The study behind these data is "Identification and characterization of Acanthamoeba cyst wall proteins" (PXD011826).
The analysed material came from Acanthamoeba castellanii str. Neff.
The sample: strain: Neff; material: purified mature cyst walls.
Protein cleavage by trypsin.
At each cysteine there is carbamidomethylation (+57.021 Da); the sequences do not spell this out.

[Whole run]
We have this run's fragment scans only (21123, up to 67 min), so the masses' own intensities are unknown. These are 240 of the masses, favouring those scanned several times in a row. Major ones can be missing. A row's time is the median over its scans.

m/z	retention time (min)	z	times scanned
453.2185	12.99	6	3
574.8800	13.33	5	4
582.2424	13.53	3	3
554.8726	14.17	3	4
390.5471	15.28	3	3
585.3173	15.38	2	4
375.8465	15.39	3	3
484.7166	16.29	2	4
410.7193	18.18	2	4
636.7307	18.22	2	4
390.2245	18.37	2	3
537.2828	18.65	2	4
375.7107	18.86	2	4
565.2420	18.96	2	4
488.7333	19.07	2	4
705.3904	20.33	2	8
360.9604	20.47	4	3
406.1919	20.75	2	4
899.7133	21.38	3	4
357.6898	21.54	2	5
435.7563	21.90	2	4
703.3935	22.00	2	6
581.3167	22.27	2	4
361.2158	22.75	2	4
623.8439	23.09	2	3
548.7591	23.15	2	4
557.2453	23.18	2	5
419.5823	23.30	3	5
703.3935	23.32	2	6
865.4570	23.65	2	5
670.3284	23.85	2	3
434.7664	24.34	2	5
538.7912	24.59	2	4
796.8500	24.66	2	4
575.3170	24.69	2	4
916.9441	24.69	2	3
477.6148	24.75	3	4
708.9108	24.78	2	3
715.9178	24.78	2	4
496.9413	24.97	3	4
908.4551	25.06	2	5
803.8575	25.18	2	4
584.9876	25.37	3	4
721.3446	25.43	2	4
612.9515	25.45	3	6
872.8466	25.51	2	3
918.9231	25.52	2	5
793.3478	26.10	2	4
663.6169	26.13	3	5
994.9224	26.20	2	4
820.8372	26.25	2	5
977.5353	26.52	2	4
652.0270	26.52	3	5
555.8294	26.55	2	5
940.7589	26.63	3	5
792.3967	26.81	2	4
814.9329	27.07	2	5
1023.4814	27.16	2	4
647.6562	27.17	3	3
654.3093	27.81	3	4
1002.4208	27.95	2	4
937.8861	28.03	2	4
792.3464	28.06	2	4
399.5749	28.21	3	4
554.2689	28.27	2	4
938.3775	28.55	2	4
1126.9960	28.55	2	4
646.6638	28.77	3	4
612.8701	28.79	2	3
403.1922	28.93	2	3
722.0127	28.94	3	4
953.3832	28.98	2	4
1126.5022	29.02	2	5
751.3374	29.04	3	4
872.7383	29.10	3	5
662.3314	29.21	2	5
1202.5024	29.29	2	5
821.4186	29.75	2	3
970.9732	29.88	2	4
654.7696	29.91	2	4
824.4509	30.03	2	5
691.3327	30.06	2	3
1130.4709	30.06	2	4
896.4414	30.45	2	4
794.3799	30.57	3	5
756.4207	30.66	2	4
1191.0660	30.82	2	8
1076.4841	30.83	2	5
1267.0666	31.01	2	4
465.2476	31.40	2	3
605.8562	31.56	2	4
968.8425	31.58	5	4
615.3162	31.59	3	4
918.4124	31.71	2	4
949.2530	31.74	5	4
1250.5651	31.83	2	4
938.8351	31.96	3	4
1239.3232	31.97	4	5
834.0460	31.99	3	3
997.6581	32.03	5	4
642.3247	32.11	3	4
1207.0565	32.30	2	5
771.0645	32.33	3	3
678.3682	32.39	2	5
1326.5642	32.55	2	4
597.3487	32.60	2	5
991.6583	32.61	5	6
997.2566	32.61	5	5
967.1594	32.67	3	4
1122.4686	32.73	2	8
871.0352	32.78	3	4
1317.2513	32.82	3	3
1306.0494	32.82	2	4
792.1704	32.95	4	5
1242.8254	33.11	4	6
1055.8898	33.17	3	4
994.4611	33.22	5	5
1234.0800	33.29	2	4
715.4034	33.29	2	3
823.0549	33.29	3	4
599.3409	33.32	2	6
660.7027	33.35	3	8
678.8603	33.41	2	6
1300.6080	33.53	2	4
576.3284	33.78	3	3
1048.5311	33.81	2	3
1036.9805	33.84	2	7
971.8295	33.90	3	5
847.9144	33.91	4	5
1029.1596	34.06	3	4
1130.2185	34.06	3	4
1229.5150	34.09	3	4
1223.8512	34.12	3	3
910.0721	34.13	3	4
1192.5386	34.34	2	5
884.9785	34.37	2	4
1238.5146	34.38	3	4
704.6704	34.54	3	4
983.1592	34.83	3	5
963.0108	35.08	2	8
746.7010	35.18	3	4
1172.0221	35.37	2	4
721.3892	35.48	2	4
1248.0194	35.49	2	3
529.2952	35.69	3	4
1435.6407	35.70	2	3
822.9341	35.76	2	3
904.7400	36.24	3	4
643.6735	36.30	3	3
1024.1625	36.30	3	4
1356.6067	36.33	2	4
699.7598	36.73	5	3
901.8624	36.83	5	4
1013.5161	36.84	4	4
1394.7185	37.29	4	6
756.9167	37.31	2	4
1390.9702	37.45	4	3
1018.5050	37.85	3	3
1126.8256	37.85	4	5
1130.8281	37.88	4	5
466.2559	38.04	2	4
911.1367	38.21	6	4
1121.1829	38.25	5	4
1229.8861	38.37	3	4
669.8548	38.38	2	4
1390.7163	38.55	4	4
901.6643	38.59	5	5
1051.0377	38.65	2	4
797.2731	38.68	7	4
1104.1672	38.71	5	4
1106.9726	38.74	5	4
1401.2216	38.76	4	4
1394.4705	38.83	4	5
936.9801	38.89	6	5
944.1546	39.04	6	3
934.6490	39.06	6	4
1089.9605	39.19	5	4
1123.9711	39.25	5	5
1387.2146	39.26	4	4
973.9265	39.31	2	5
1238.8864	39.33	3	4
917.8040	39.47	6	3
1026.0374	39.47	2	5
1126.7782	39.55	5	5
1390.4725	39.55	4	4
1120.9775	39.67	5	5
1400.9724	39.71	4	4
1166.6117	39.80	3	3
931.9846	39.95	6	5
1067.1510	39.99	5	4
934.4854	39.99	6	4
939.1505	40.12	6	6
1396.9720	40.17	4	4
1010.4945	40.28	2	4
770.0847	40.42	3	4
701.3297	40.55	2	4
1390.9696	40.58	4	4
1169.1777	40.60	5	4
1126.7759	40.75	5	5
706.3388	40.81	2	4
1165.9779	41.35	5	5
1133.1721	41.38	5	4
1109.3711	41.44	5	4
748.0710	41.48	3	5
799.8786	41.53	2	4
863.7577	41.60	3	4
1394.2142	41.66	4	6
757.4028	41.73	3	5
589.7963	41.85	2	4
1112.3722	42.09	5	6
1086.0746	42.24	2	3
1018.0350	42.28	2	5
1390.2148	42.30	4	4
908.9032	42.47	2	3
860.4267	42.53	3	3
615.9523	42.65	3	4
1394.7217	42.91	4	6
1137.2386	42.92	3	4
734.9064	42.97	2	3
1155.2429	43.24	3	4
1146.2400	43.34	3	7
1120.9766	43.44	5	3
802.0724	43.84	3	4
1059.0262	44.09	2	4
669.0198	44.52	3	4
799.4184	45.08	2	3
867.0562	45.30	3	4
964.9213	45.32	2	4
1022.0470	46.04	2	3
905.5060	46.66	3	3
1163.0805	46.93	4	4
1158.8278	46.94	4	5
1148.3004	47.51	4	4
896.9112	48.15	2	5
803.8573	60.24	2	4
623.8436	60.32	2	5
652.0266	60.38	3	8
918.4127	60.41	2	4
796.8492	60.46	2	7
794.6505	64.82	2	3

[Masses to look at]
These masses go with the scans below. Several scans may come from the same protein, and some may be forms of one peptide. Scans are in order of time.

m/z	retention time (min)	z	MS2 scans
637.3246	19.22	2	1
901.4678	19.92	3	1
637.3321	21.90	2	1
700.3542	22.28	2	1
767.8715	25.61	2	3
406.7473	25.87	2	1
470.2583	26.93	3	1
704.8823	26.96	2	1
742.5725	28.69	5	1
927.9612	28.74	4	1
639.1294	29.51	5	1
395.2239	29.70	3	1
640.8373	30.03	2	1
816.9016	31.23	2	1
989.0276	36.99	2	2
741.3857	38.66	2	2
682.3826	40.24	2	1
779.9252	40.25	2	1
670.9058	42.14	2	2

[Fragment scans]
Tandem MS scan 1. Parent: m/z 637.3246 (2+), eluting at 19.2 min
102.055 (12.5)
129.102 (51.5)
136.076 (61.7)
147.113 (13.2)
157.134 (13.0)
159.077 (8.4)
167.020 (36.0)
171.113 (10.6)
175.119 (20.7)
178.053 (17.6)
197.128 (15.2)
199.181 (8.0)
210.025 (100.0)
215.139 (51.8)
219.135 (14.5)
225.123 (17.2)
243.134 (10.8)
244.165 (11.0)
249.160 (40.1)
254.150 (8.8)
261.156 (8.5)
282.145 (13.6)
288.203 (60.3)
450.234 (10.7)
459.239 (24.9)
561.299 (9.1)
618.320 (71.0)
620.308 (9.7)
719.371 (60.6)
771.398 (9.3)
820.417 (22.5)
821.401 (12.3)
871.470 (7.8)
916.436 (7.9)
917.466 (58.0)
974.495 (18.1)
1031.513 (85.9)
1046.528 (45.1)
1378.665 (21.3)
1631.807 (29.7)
Interpretation: ELGGPTTGTGDLR
Match confidence: 99%
Protein: Methyltransferase domain containing protein (ACA1_192350, L8GN42)
Identified fragments: 175.12 y1+, 288.20 y2+, 561.30 y5+, 618.32 y6+, 719.37 y7+, 820.42 y8+, 917.47 y9+, 459.24 y9++, 974.50 y10+, 1031.51 y11+, 243.13 b2+, 450.23 y9-H2O++, 225.12 b2-H2O+, 282.15 b3-H2O+, 102.06 a1+, 215.14 a2+, 159.08 int TG, 171.11 int LG

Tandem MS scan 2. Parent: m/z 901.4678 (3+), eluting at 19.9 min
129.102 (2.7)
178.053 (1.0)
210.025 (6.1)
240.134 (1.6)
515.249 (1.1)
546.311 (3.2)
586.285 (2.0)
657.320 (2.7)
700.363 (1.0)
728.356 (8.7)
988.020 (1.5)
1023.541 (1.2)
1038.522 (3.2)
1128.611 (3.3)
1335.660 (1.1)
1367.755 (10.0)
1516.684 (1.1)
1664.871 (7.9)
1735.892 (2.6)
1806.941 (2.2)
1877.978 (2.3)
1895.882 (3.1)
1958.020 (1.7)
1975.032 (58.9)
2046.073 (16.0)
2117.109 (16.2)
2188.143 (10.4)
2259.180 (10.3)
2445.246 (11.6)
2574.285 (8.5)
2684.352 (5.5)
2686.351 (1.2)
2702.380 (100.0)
Interpretation: no peptide assigned

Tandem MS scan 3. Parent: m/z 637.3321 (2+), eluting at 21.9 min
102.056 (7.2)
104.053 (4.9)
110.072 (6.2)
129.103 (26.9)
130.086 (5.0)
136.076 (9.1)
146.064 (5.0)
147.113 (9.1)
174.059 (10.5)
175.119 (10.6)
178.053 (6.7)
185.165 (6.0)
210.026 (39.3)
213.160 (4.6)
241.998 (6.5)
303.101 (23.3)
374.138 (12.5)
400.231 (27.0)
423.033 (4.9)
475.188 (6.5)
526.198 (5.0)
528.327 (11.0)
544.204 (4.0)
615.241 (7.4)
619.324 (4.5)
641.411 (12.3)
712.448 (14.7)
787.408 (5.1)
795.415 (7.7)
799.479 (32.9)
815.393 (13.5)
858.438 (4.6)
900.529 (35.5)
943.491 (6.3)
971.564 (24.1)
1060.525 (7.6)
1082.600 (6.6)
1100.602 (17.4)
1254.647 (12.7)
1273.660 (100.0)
Interpretation: [Acetyl]-MEATSALKPQR
Match confidence: 99%
Protein: HAD hydrolase, family IA, variant 3 subfamily protein (ACA1_214980, L8GPI3)
Identified fragments: 175.12 y1+, 400.23 y3+, 528.33 y4+, 641.41 y5+, 712.45 y6+, 799.48 y7+, 900.53 y8+, 971.56 y9+, 1100.60 y10+, 174.06 b1+, 303.10 b2+, 374.14 b3+, 475.19 b4+, 1082.60 y10-H2O+, 544.20 b5-H2O+, 615.24 b6-H2O+, 146.06 a1+, 1273.66 precursor+, 102.06 E immonium, 104.05 M immonium

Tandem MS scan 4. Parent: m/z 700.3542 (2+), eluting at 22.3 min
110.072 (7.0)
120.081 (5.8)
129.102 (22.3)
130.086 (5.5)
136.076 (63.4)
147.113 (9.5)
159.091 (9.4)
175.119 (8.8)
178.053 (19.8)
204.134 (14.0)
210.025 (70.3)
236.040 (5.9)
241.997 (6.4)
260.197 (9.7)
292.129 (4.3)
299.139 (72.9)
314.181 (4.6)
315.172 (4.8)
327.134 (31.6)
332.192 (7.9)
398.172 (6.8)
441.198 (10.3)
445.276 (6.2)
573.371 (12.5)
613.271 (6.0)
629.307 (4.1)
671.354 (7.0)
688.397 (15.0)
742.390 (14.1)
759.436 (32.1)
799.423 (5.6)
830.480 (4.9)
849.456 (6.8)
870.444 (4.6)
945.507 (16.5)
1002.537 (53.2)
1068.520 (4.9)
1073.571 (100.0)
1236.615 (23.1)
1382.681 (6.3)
Interpretation: YYAGWADKIQGK
Match confidence: 99%
Protein: aldehyde dehydrogenase (NAD(+)) (ACA1_315640, L8H0Y9)
Identified fragments: 147.11 y1+, 204.13 y2+, 332.19 y3+, 445.28 y4+, 573.37 y5+, 688.40 y6+, 759.44 y7+, 945.51 y8+, 1002.54 y9+, 1073.57 y10+, 327.13 b2+, 398.17 b3+, 1068.52 b9+, 129.10 y1-H2O+, 130.09 y1-NH3+, 314.18 y3-H2O+, 299.14 a2+, 292.13 int YAG, 136.08 Y immonium, 159.09 W immonium

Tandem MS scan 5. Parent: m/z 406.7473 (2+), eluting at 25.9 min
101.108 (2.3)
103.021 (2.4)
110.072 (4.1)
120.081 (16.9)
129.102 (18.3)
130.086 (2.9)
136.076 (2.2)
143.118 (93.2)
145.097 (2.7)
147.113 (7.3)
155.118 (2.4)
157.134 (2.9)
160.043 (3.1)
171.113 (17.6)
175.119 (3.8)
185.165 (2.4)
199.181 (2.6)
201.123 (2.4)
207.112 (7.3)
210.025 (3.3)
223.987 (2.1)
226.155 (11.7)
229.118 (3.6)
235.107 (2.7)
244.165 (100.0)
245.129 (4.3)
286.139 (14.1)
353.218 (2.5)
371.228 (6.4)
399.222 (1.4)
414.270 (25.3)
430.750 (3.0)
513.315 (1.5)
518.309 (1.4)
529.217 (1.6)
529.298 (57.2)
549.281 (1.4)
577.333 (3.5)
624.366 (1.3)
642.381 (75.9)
Interpretation: GIIDGLPK
Match confidence: 99%
Protein: Mitochondrial phosphate transporter, putative (ACA1_173800, L8HHN8)
Identified fragments: 147.11 y1+, 244.17 y2+, 414.27 y4+, 529.30 y5+, 642.38 y6+, 171.11 b2+, 399.22 b4+, 129.10 y1-H2O+, 130.09 y1-NH3+, 226.16 y2-H2O+, 624.37 y6-H2O+, 143.12 a2+, 371.23 a4+, 201.12 int ID-CO, 229.12 int ID, 286.14 int IDG, 101.11 K immonium

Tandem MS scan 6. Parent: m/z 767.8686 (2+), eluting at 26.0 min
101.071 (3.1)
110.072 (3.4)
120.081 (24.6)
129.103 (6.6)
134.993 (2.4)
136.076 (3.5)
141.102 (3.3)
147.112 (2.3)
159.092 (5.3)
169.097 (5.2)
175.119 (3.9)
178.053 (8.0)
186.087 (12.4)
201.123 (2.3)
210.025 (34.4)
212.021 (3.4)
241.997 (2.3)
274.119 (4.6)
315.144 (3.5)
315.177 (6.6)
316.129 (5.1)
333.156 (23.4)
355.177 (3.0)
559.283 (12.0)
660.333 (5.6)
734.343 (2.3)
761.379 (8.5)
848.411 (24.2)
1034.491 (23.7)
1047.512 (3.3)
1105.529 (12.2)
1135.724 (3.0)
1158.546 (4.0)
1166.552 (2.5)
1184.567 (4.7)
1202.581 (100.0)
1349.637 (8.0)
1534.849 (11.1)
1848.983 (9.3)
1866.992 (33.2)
Interpretation: NAFPAWSTTPGTER
Match confidence: 99%
Protein: aldehyde dehydrogenase (NAD(+)) (ACA1_315640, L8H0Y9)
Identified fragments: 175.12 y1+, 559.28 y5+, 660.33 y6+, 761.38 y7+, 848.41 y8+, 1034.49 y9+, 1105.53 y10+, 1202.58 y11+, 1349.64 y12+, 186.09 b2+, 333.16 b3+, 1184.57 y11-H2O+, 315.14 b3-H2O+, 316.13 b3-NH3+, 141.10 int PA-CO, 169.10 int PA, 274.12 int WS, 355.18 int PAW, 120.08 F immonium, 159.09 W immonium

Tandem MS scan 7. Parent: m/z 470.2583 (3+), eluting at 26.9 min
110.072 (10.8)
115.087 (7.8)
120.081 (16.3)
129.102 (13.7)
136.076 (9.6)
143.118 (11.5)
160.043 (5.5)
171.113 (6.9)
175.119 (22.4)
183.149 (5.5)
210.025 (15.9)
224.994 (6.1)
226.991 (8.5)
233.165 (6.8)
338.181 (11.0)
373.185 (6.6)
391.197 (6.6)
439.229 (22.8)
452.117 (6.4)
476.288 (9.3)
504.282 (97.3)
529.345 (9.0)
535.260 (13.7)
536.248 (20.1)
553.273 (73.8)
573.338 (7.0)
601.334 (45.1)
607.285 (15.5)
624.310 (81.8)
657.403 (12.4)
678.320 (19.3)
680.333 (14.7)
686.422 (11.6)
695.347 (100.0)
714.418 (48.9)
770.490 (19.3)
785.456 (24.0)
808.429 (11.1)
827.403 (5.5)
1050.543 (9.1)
Interpretation: KFDLPLAANTYR
Match confidence: 99%
Protein: aldehyde dehydrogenase (NAD(+)) (ACA1_315640, L8H0Y9)
Identified fragments: 175.12 y1+, 338.18 y2+, 439.23 y3+, 553.27 y4+, 624.31 y5+, 695.35 y6+, 808.43 y7+, 391.20 b3+, 504.28 b4+, 601.33 b5+, 714.42 b6+, 785.46 b7+, 535.26 y4-H2O+, 536.25 y4-NH3+, 607.29 y5-NH3+, 678.32 y6-NH3+, 373.19 b3-H2O+, 476.29 a4+, 573.34 a5+, 686.42 a6+, 120.08 F immonium, 136.08 Y immonium

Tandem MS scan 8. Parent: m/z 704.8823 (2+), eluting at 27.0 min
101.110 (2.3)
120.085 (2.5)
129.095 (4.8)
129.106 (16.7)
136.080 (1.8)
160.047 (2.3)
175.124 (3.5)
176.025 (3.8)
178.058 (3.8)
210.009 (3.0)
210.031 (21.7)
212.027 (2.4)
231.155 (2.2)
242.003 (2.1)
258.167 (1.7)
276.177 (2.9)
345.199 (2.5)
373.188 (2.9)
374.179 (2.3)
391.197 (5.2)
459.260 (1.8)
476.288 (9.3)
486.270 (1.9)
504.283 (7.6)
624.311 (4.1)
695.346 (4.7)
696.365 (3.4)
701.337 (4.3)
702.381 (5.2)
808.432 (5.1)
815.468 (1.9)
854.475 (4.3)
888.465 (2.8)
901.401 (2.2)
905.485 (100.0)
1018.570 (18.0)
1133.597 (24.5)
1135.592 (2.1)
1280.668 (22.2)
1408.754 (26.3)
The same neutral mass as scan 7, in a different charge state and at about the same time. Recurring here: that scan's b3+, b4+, y5+, y6+ and y7+.
Interpretation: KFDLPLAANTYR
Match confidence: 99%
Protein: aldehyde dehydrogenase (NAD(+)) (ACA1_315640, L8H0Y9)
Identified fragments: 624.31 y5+, 695.35 y6+, 808.43 y7+, 905.49 y8+, 1018.57 y9+, 1133.60 y10+, 1280.67 y11+, 391.20 b3+, 504.28 b4+, 888.47 y8-NH3+, 373.19 b3-H2O+, 486.27 b4-H2O+, 476.29 a4+, 696.37 precursor-NH3++, 1408.75 precursor+

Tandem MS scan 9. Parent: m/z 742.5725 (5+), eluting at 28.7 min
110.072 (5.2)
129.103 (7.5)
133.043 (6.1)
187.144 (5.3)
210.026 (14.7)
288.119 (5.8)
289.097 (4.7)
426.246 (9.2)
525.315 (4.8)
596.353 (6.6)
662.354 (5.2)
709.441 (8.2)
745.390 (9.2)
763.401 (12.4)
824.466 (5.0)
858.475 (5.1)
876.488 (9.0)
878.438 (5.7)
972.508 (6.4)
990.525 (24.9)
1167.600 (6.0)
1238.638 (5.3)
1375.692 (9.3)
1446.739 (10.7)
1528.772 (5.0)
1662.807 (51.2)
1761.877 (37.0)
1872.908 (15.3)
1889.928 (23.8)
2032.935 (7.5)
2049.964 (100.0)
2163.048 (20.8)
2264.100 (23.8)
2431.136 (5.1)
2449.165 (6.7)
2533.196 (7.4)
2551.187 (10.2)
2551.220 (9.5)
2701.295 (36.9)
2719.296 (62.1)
Interpretation: VDKTFATINPATGETICQVSEAHAEDVDLAVHAAK
Match confidence: 99%
Protein: aldehyde dehydrogenase (NAD(+)) (ACA1_315640, L8H0Y9)
Identified fragments: 426.25 y4+, 525.32 y5+, 596.35 y6+, 709.44 y7+, 824.47 y8+, 1167.60 y11+, 1238.64 y12+, 1375.69 y13+, 1446.74 y14+, 1662.81 y16+, 1761.88 y17+, 1889.93 y18+, 2049.96 y19+, 2163.05 y20+, 2264.10 y21+, 2551.22 y24+, 2719.30 y26+, 662.35 b6+, 763.40 b7+, 876.49 b8+, 990.53 b9+, 129.10 y1-H2O+, 1872.91 y18-NH3+, 2032.94 y19-NH3+, 2533.20 y24-H2O+, 2701.30 y26-H2O+, 745.39 b7-H2O+, 858.48 b8-H2O+, 972.51 b9-H2O+, 1528.77 b15-H2O+, 288.12 int TGE, 289.10 int CQ, 110.07 H immonium, 133.04 C(cam) immonium

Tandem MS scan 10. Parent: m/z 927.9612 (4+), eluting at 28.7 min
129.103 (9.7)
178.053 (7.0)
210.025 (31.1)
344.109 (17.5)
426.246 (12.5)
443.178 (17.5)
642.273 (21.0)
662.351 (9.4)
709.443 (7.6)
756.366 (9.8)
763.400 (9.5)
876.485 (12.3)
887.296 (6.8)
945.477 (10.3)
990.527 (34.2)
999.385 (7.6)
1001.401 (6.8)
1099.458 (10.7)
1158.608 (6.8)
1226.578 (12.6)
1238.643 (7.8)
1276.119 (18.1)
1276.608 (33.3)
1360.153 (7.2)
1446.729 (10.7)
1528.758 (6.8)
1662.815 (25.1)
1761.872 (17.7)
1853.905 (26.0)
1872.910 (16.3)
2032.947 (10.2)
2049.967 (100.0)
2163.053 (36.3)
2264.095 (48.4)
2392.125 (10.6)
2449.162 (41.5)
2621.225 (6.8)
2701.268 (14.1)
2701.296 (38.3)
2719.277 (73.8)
The same neutral mass as scan 9, in a different charge state and at about the same time. Recurring here: scan 9's y12+, y14+, y16+, y17+, y19+, y20+, y21+ and y26+.
Interpretation: VDKTFATINPATGETICQVSEAHAEDVDLAVHAAK
Match confidence: 90%
Protein: aldehyde dehydrogenase (NAD(+)) (ACA1_315640, L8H0Y9)
Identified fragments: 426.25 y4+, 709.44 y7+, 1238.64 y12+, 1446.73 y14+, 1662.82 y16+, 1761.87 y17+, 945.48 y18++, 2049.97 y19+, 2163.05 y20+, 2264.10 y21+, 1276.12 y24++, 2719.28 y26+, 1360.15 y26++, 662.35 b6+, 763.40 b7+, 876.49 b8+, 990.53 b9+, 1158.61 b11+, 129.10 y1-H2O+, 1872.91 y18-NH3+, 2032.95 y19-NH3+, 2701.30 y26-H2O+, 1528.76 b15-H2O+

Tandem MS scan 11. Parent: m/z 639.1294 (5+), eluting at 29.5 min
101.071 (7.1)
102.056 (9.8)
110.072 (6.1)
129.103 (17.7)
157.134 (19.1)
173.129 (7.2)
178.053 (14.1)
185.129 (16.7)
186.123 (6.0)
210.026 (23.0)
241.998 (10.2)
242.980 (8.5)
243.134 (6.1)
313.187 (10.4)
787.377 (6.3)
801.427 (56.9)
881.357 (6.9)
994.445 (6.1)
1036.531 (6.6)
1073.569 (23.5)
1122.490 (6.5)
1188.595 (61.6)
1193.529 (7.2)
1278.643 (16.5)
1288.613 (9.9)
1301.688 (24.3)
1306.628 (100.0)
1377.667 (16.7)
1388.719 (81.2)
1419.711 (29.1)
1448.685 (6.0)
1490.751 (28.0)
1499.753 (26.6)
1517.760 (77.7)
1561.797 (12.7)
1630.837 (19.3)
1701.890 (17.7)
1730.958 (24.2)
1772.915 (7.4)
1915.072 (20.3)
Interpretation: LAQLIEEHQDEIAAIESLDSGKPYASHVK
Match confidence: 90%
Protein: aldehyde dehydrogenase (NAD(+)) (ACA1_315640, L8H0Y9)
Identified fragments: 801.43 y7+, 1073.57 y10+, 1188.60 y11+, 1301.69 y12+, 1388.72 y13+, 1517.76 y14+, 1630.84 y15+, 1701.89 y16+, 1772.92 y17+, 185.13 b2+, 313.19 b3+, 1306.63 b11+, 1419.71 b12+, 1490.75 b13+, 1561.80 b14+, 129.10 y1-H2O+, 1499.75 y14-H2O+, 1288.61 b11-H2O+, 157.13 a2+, 186.12 int GK, 243.13 int IE, 101.07 Q immonium, 102.06 E immonium, 110.07 H immonium

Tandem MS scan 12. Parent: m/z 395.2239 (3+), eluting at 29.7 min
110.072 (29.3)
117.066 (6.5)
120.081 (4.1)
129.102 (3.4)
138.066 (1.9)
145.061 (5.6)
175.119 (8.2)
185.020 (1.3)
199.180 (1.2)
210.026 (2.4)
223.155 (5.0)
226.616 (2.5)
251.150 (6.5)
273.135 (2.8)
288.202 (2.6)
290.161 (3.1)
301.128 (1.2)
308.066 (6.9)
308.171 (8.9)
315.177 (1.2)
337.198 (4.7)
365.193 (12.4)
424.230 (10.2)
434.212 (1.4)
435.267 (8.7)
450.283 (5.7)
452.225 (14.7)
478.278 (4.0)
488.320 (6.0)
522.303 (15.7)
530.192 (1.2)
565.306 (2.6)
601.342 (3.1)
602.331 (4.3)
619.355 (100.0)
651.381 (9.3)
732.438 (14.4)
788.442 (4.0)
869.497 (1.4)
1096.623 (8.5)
Interpretation: SGGLHIPSFLR
Match confidence: 99%
Protein: Diacylglycerol kinase catalytic domain containing protein (ACA1_212350, L8GPC0)
Identified fragments: 175.12 y1+, 288.20 y2+, 435.27 y3+, 522.30 y4+, 619.36 y5+, 732.44 y6+, 869.50 y7+, 1096.62 y10+, 145.06 b2+, 452.23 b5+, 226.62 b5++, 565.31 b6+, 601.34 y5-H2O+, 602.33 y5-NH3+, 434.21 b5-H2O+, 117.07 a2+, 424.23 a5+, 223.16 int LH-CO, 251.15 int LH, 308.17 int GLH, 365.19 int GGLH, 110.07 H immonium, 120.08 F immonium

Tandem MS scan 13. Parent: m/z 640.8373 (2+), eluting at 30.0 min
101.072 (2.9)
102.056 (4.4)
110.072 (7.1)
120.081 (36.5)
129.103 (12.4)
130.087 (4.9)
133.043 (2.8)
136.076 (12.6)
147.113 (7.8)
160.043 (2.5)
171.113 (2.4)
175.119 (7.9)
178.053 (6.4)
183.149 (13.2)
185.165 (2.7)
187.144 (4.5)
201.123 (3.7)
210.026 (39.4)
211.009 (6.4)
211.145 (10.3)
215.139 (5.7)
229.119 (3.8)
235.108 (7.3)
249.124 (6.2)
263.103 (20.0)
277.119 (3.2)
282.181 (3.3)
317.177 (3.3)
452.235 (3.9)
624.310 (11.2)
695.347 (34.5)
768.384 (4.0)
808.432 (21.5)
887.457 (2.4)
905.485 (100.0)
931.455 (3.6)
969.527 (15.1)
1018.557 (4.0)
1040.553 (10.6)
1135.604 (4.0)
Against scan 8, this peptide measures about 128.09 Da lighter. Recurring here: scan 8's y5+, y6+, y7+ and y8+. Shifted by that mass: that scan's b3+ to 263.10 (b2+ here).
Interpretation: FDLPLAANTYR
Match confidence: 99%
Protein: aldehyde dehydrogenase (NAD(+)) (ACA1_315640, L8H0Y9)
Identified fragments: 175.12 y1+, 624.31 y5+, 695.35 y6+, 808.43 y7+, 905.49 y8+, 263.10 b2+, 235.11 a2+, 183.15 int LP-CO, 201.12 int DL-CO, 211.15 int LP, 229.12 int DL, 282.18 int PLA, 120.08 F immonium, 136.08 Y immonium

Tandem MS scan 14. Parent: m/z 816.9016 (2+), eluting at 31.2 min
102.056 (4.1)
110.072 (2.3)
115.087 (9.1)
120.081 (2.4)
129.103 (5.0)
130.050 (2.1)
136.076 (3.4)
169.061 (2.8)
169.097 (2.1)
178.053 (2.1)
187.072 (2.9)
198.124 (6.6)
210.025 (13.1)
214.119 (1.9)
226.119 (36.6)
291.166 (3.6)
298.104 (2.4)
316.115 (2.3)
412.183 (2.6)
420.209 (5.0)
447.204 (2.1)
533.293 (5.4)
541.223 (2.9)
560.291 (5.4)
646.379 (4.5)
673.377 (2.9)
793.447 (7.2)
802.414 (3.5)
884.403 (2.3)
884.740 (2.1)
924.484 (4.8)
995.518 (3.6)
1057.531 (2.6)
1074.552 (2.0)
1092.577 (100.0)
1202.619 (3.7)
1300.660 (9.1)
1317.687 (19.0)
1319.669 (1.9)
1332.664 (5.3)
Interpretation: EGEPQPAMFLIESGK
Match confidence: 99%
Protein: Erythronate4-phosphate dehydrogenase domain containing protein (ACA1_183510, L8HAF9)
Identified fragments: 291.17 y3+, 420.21 y4+, 533.29 y5+, 646.38 y6+, 793.45 y7+, 924.48 y8+, 995.52 y9+, 1092.58 y10+, 1317.69 y12+, 187.07 b2+, 316.12 b3+, 541.22 b5+, 129.10 y1-H2O+, 1202.62 y11-H2O+, 1300.66 y12-NH3+, 169.06 b2-H2O+, 298.10 b3-H2O+, 102.06 a1+, 169.10 int PA, 198.12 int PQ-CO, 226.12 int PQ, 412.18 int GEPQ, 447.20 int PAMF, 560.29 int PAMFL, 673.38 int PAMFLI, 120.08 F immonium

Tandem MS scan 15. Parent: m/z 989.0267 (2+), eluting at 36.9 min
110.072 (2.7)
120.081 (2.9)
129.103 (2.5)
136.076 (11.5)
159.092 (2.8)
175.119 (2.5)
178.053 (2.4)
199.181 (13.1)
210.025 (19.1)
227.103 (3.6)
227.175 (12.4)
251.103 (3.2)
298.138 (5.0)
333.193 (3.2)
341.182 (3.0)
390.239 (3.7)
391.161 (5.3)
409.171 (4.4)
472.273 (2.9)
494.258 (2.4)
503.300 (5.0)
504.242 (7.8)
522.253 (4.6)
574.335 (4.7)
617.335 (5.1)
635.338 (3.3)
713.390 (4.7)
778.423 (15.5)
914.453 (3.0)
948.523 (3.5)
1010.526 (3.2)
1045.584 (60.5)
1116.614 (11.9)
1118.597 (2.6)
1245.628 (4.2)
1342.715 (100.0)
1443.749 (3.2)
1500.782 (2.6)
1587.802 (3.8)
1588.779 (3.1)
Interpretation: LIYSGTPEAPGIGFAGLWK
Match confidence: 99%
Protein: Mitochondrial phosphate transporter, putative (ACA1_173800, L8HHN8)
Identified fragments: 333.19 y2+, 503.30 y4+, 574.34 y5+, 778.42 y7+, 948.52 y9+, 1045.58 y10+, 1116.61 y11+, 1342.72 y13+, 1443.75 y14+, 1500.78 y15+, 1587.80 y16+, 227.18 b2+, 390.24 b3+, 635.34 b6+, 129.10 y1-H2O+, 617.34 b6-H2O+, 914.45 b9-H2O+, 199.18 a2+, 227.10 int PE, 251.10 int YS, 298.14 int PEA, 409.17 int YSGT, 120.08 F immonium, 136.08 Y immonium, 159.09 W immonium

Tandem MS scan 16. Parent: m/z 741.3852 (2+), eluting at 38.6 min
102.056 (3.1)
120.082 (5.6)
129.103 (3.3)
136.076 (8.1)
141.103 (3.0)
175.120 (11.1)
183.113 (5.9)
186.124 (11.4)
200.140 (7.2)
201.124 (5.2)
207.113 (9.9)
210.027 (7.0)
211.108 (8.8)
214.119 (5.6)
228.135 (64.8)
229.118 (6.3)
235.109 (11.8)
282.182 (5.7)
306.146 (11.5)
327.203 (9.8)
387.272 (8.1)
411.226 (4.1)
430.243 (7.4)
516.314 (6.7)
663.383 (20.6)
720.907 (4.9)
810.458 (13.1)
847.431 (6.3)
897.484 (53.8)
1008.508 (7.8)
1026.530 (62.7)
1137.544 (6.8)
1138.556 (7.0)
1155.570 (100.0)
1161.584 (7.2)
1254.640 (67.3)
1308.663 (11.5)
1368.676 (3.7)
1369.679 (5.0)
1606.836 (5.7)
Interpretation: INVEESFFELVR
Match confidence: 99%
Protein: small monomeric GTPase (ACA1_277750, L8H8P6)
Identified fragments: 175.12 y1+, 387.27 y3+, 516.31 y4+, 663.38 y5+, 810.46 y6+, 897.48 y7+, 1026.53 y8+, 1155.57 y9+, 1254.64 y10+, 1368.68 y11+, 228.14 b2+, 327.20 b3+, 1008.51 y8-H2O+, 211.11 b2-NH3+, 200.14 a2+, 186.12 int NV-CO, 201.12 int VE-CO, 207.11 int SF-CO, 214.12 int NV, 229.12 int VE, 235.11 int SF, 102.06 E immonium, 120.08 F immonium, 1369.68 y11+ iso1

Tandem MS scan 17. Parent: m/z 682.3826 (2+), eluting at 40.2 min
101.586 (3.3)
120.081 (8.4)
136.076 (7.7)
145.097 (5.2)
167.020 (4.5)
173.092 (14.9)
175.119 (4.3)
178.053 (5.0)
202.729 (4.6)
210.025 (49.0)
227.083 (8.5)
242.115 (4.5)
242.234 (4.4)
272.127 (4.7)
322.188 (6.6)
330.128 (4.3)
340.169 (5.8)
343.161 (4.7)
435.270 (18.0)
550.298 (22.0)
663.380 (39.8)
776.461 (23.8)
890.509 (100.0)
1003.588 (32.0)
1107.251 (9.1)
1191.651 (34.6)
Interpretation: ATSTLNLLDIFR
Match confidence: 99%
Protein: Diacylglycerol kinase catalytic domain containing protein (ACA1_212350, L8GPC0)
Identified fragments: 175.12 y1+, 322.19 y2+, 435.27 y3+, 550.30 y4+, 663.38 y5+, 776.46 y6+, 890.51 y7+, 1003.59 y8+, 1191.65 y10+, 173.09 b2+, 242.12 b3-H2O+, 343.16 b4-H2O+, 145.10 a2+, 120.08 F immonium

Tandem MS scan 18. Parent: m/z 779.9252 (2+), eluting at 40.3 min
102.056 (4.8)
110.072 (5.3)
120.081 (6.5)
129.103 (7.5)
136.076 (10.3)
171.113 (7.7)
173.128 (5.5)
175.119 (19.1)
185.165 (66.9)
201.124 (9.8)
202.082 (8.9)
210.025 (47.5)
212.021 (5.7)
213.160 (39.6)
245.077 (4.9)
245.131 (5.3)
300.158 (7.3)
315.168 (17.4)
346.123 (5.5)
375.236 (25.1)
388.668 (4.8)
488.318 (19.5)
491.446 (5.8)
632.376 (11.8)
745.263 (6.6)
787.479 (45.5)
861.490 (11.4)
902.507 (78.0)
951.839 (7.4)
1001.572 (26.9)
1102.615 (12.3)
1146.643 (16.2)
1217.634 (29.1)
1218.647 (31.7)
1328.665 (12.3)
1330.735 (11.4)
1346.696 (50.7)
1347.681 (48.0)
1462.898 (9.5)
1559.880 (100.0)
Interpretation: VLEDTVDWLISLR
Match confidence: 99%
Protein: LanC lantibiotic synthetase (ACA1_076260, L8GM15)
Identified fragments: 175.12 y1+, 375.24 y3+, 488.32 y4+, 787.48 y6+, 902.51 y7+, 1001.57 y8+, 1102.62 y9+, 1217.63 y10+, 1346.70 y11+, 213.16 b2+, 1328.67 y11-H2O+, 185.17 a2+, 173.13 int TV-CO, 201.12 int TV, 245.08 int ED, 346.12 int EDT, 102.06 E immonium, 1218.65 y10+ iso1

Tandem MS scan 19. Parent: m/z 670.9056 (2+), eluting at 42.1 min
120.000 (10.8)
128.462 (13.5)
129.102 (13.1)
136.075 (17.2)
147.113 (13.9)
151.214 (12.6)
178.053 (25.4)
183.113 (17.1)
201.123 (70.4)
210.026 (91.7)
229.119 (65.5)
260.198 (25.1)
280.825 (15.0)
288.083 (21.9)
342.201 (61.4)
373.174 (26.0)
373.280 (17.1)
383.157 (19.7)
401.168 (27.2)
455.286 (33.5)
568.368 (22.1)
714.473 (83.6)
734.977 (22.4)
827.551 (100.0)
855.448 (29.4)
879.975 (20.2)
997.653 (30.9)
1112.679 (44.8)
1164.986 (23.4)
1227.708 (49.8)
Interpretation: IDDGLIDLLLIK
Match confidence: 99%
Protein: Diacylglycerol kinase catalytic domain containing protein (ACA1_212350, L8GPC0)
Identified fragments: 147.11 y1+, 260.20 y2+, 373.28 y3+, 714.47 y6+, 827.55 y7+, 997.65 y9+, 1112.68 y10+, 1227.71 y11+, 229.12 b2+, 401.17 b4+, 855.45 b8+, 129.10 y1-H2O+, 383.16 b4-H2O+, 201.12 a2+, 373.17 a4+, 288.08 int DDG, 342.20 int LID, 455.29 int LIDL

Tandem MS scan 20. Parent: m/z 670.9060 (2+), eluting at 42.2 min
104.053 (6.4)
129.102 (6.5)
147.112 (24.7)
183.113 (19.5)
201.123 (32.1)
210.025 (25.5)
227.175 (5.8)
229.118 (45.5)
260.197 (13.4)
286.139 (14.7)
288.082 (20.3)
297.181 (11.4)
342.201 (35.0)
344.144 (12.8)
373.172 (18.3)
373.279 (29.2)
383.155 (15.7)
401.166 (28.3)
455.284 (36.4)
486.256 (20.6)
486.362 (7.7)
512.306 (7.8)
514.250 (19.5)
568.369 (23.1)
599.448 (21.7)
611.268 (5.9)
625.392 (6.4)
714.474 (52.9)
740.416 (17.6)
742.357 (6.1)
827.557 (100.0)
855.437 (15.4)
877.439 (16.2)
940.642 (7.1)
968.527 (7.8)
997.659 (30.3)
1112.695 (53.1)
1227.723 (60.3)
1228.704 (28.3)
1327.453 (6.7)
The same precursor as scan 19 and at about the same time. The peaks in common include that scan's y1+, y2+, y3+, y6+, y7+, y9+, y10+ and y11+.
Interpretation: IDDGLIDLLLIK
Match confidence: 99%
Protein: Diacylglycerol kinase catalytic domain containing protein (ACA1_212350, L8GPC0)
Identified fragments: 147.11 y1+, 260.20 y2+, 373.28 y3+, 486.36 y4+, 599.45 y5+, 714.47 y6+, 827.56 y7+, 940.64 y8+, 997.66 y9+, 1112.70 y10+, 1227.72 y11+, 229.12 b2+, 344.14 b3+, 401.17 b4+, 514.25 b5+, 742.36 b7+, 855.44 b8+, 968.53 b9+, 129.10 y1-H2O+, 383.16 b4-H2O+, 201.12 a2+, 373.17 a4+, 486.26 a5+, 227.18 int LI, 286.14 int DGL, 288.08 int DDG, 342.20 int LID, 455.28 int LIDL

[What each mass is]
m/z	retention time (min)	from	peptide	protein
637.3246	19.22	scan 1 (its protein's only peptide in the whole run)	ELGGPTTGTGDLR	Methyltransferase domain containing protein (L8GN42) (rests on one peptide)
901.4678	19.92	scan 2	unknown	-
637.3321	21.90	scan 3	[Acetyl]-MEATSALKPQR	HAD hydrolase, family IA, variant 3 subfamily protein (L8GPI3)
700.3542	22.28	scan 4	YYAGWADKIQGK	aldehyde dehydrogenase (NAD(+)) (L8H0Y9)
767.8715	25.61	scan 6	NAFPAWSTTPGTER	aldehyde dehydrogenase (NAD(+)) (L8H0Y9)
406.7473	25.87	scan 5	GIIDGLPK	Mitochondrial phosphate transporter, putative (L8HHN8)
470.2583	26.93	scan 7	KFDLPLAANTYR	aldehyde dehydrogenase (NAD(+)) (L8H0Y9)
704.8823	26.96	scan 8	KFDLPLAANTYR	aldehyde dehydrogenase (NAD(+)) (L8H0Y9)
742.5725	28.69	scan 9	VDKTFATINPATGETICQVSEAHAEDVDLAVHAAK	aldehyde dehydrogenase (NAD(+)) (L8H0Y9)
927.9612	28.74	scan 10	VDKTFATINPATGETICQVSEAHAEDVDLAVHAAK	aldehyde dehydrogenase (NAD(+)) (L8H0Y9)
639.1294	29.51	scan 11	LAQLIEEHQDEIAAIESLDSGKPYASHVK	aldehyde dehydrogenase (NAD(+)) (L8H0Y9)
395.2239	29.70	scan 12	SGGLHIPSFLR	Diacylglycerol kinase catalytic domain containing protein (L8GPC0)
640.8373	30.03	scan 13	FDLPLAANTYR	aldehyde dehydrogenase (NAD(+)) (L8H0Y9)
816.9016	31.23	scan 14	EGEPQPAMFLIESGK	Erythronate4-phosphate dehydrogenase domain containing protein (L8HAF9)
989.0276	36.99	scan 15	LIYSGTPEAPGIGFAGLWK	Mitochondrial phosphate transporter, putative (L8HHN8)
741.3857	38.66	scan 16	INVEESFFELVR	small monomeric GTPase (L8H8P6)
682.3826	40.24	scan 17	ATSTLNLLDIFR	Diacylglycerol kinase catalytic domain containing protein (L8GPC0)
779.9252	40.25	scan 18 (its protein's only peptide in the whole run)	VLEDTVDWLISLR	LanC lantibiotic synthetase (L8GM15) (rests on one peptide)
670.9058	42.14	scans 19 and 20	IDDGLIDLLLIK	Diacylglycerol kinase catalytic domain containing protein (L8GPC0)

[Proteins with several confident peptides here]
- Scans 4, 6, 7, 8, 9, 10, 11 and 13: 6 peptides of aldehyde dehydrogenase (NAD(+)) (ACA1_315640, L8H0Y9). These scans cover residues 51-99 and 106-158 of its 185 residues.
- Scans 5 and 15: 2 peptides of Mitochondrial phosphate transporter, putative (ACA1_173800, L8HHN8). These scans cover residues 158-165 and 264-282 of its 325 residues.
- Scans 12, 17, 19 and 20: 3 peptides of Diacylglycerol kinase catalytic domain containing protein (ACA1_212350, L8GPC0). These scans cover residues 219-229 and 516-539 of its 605 residues.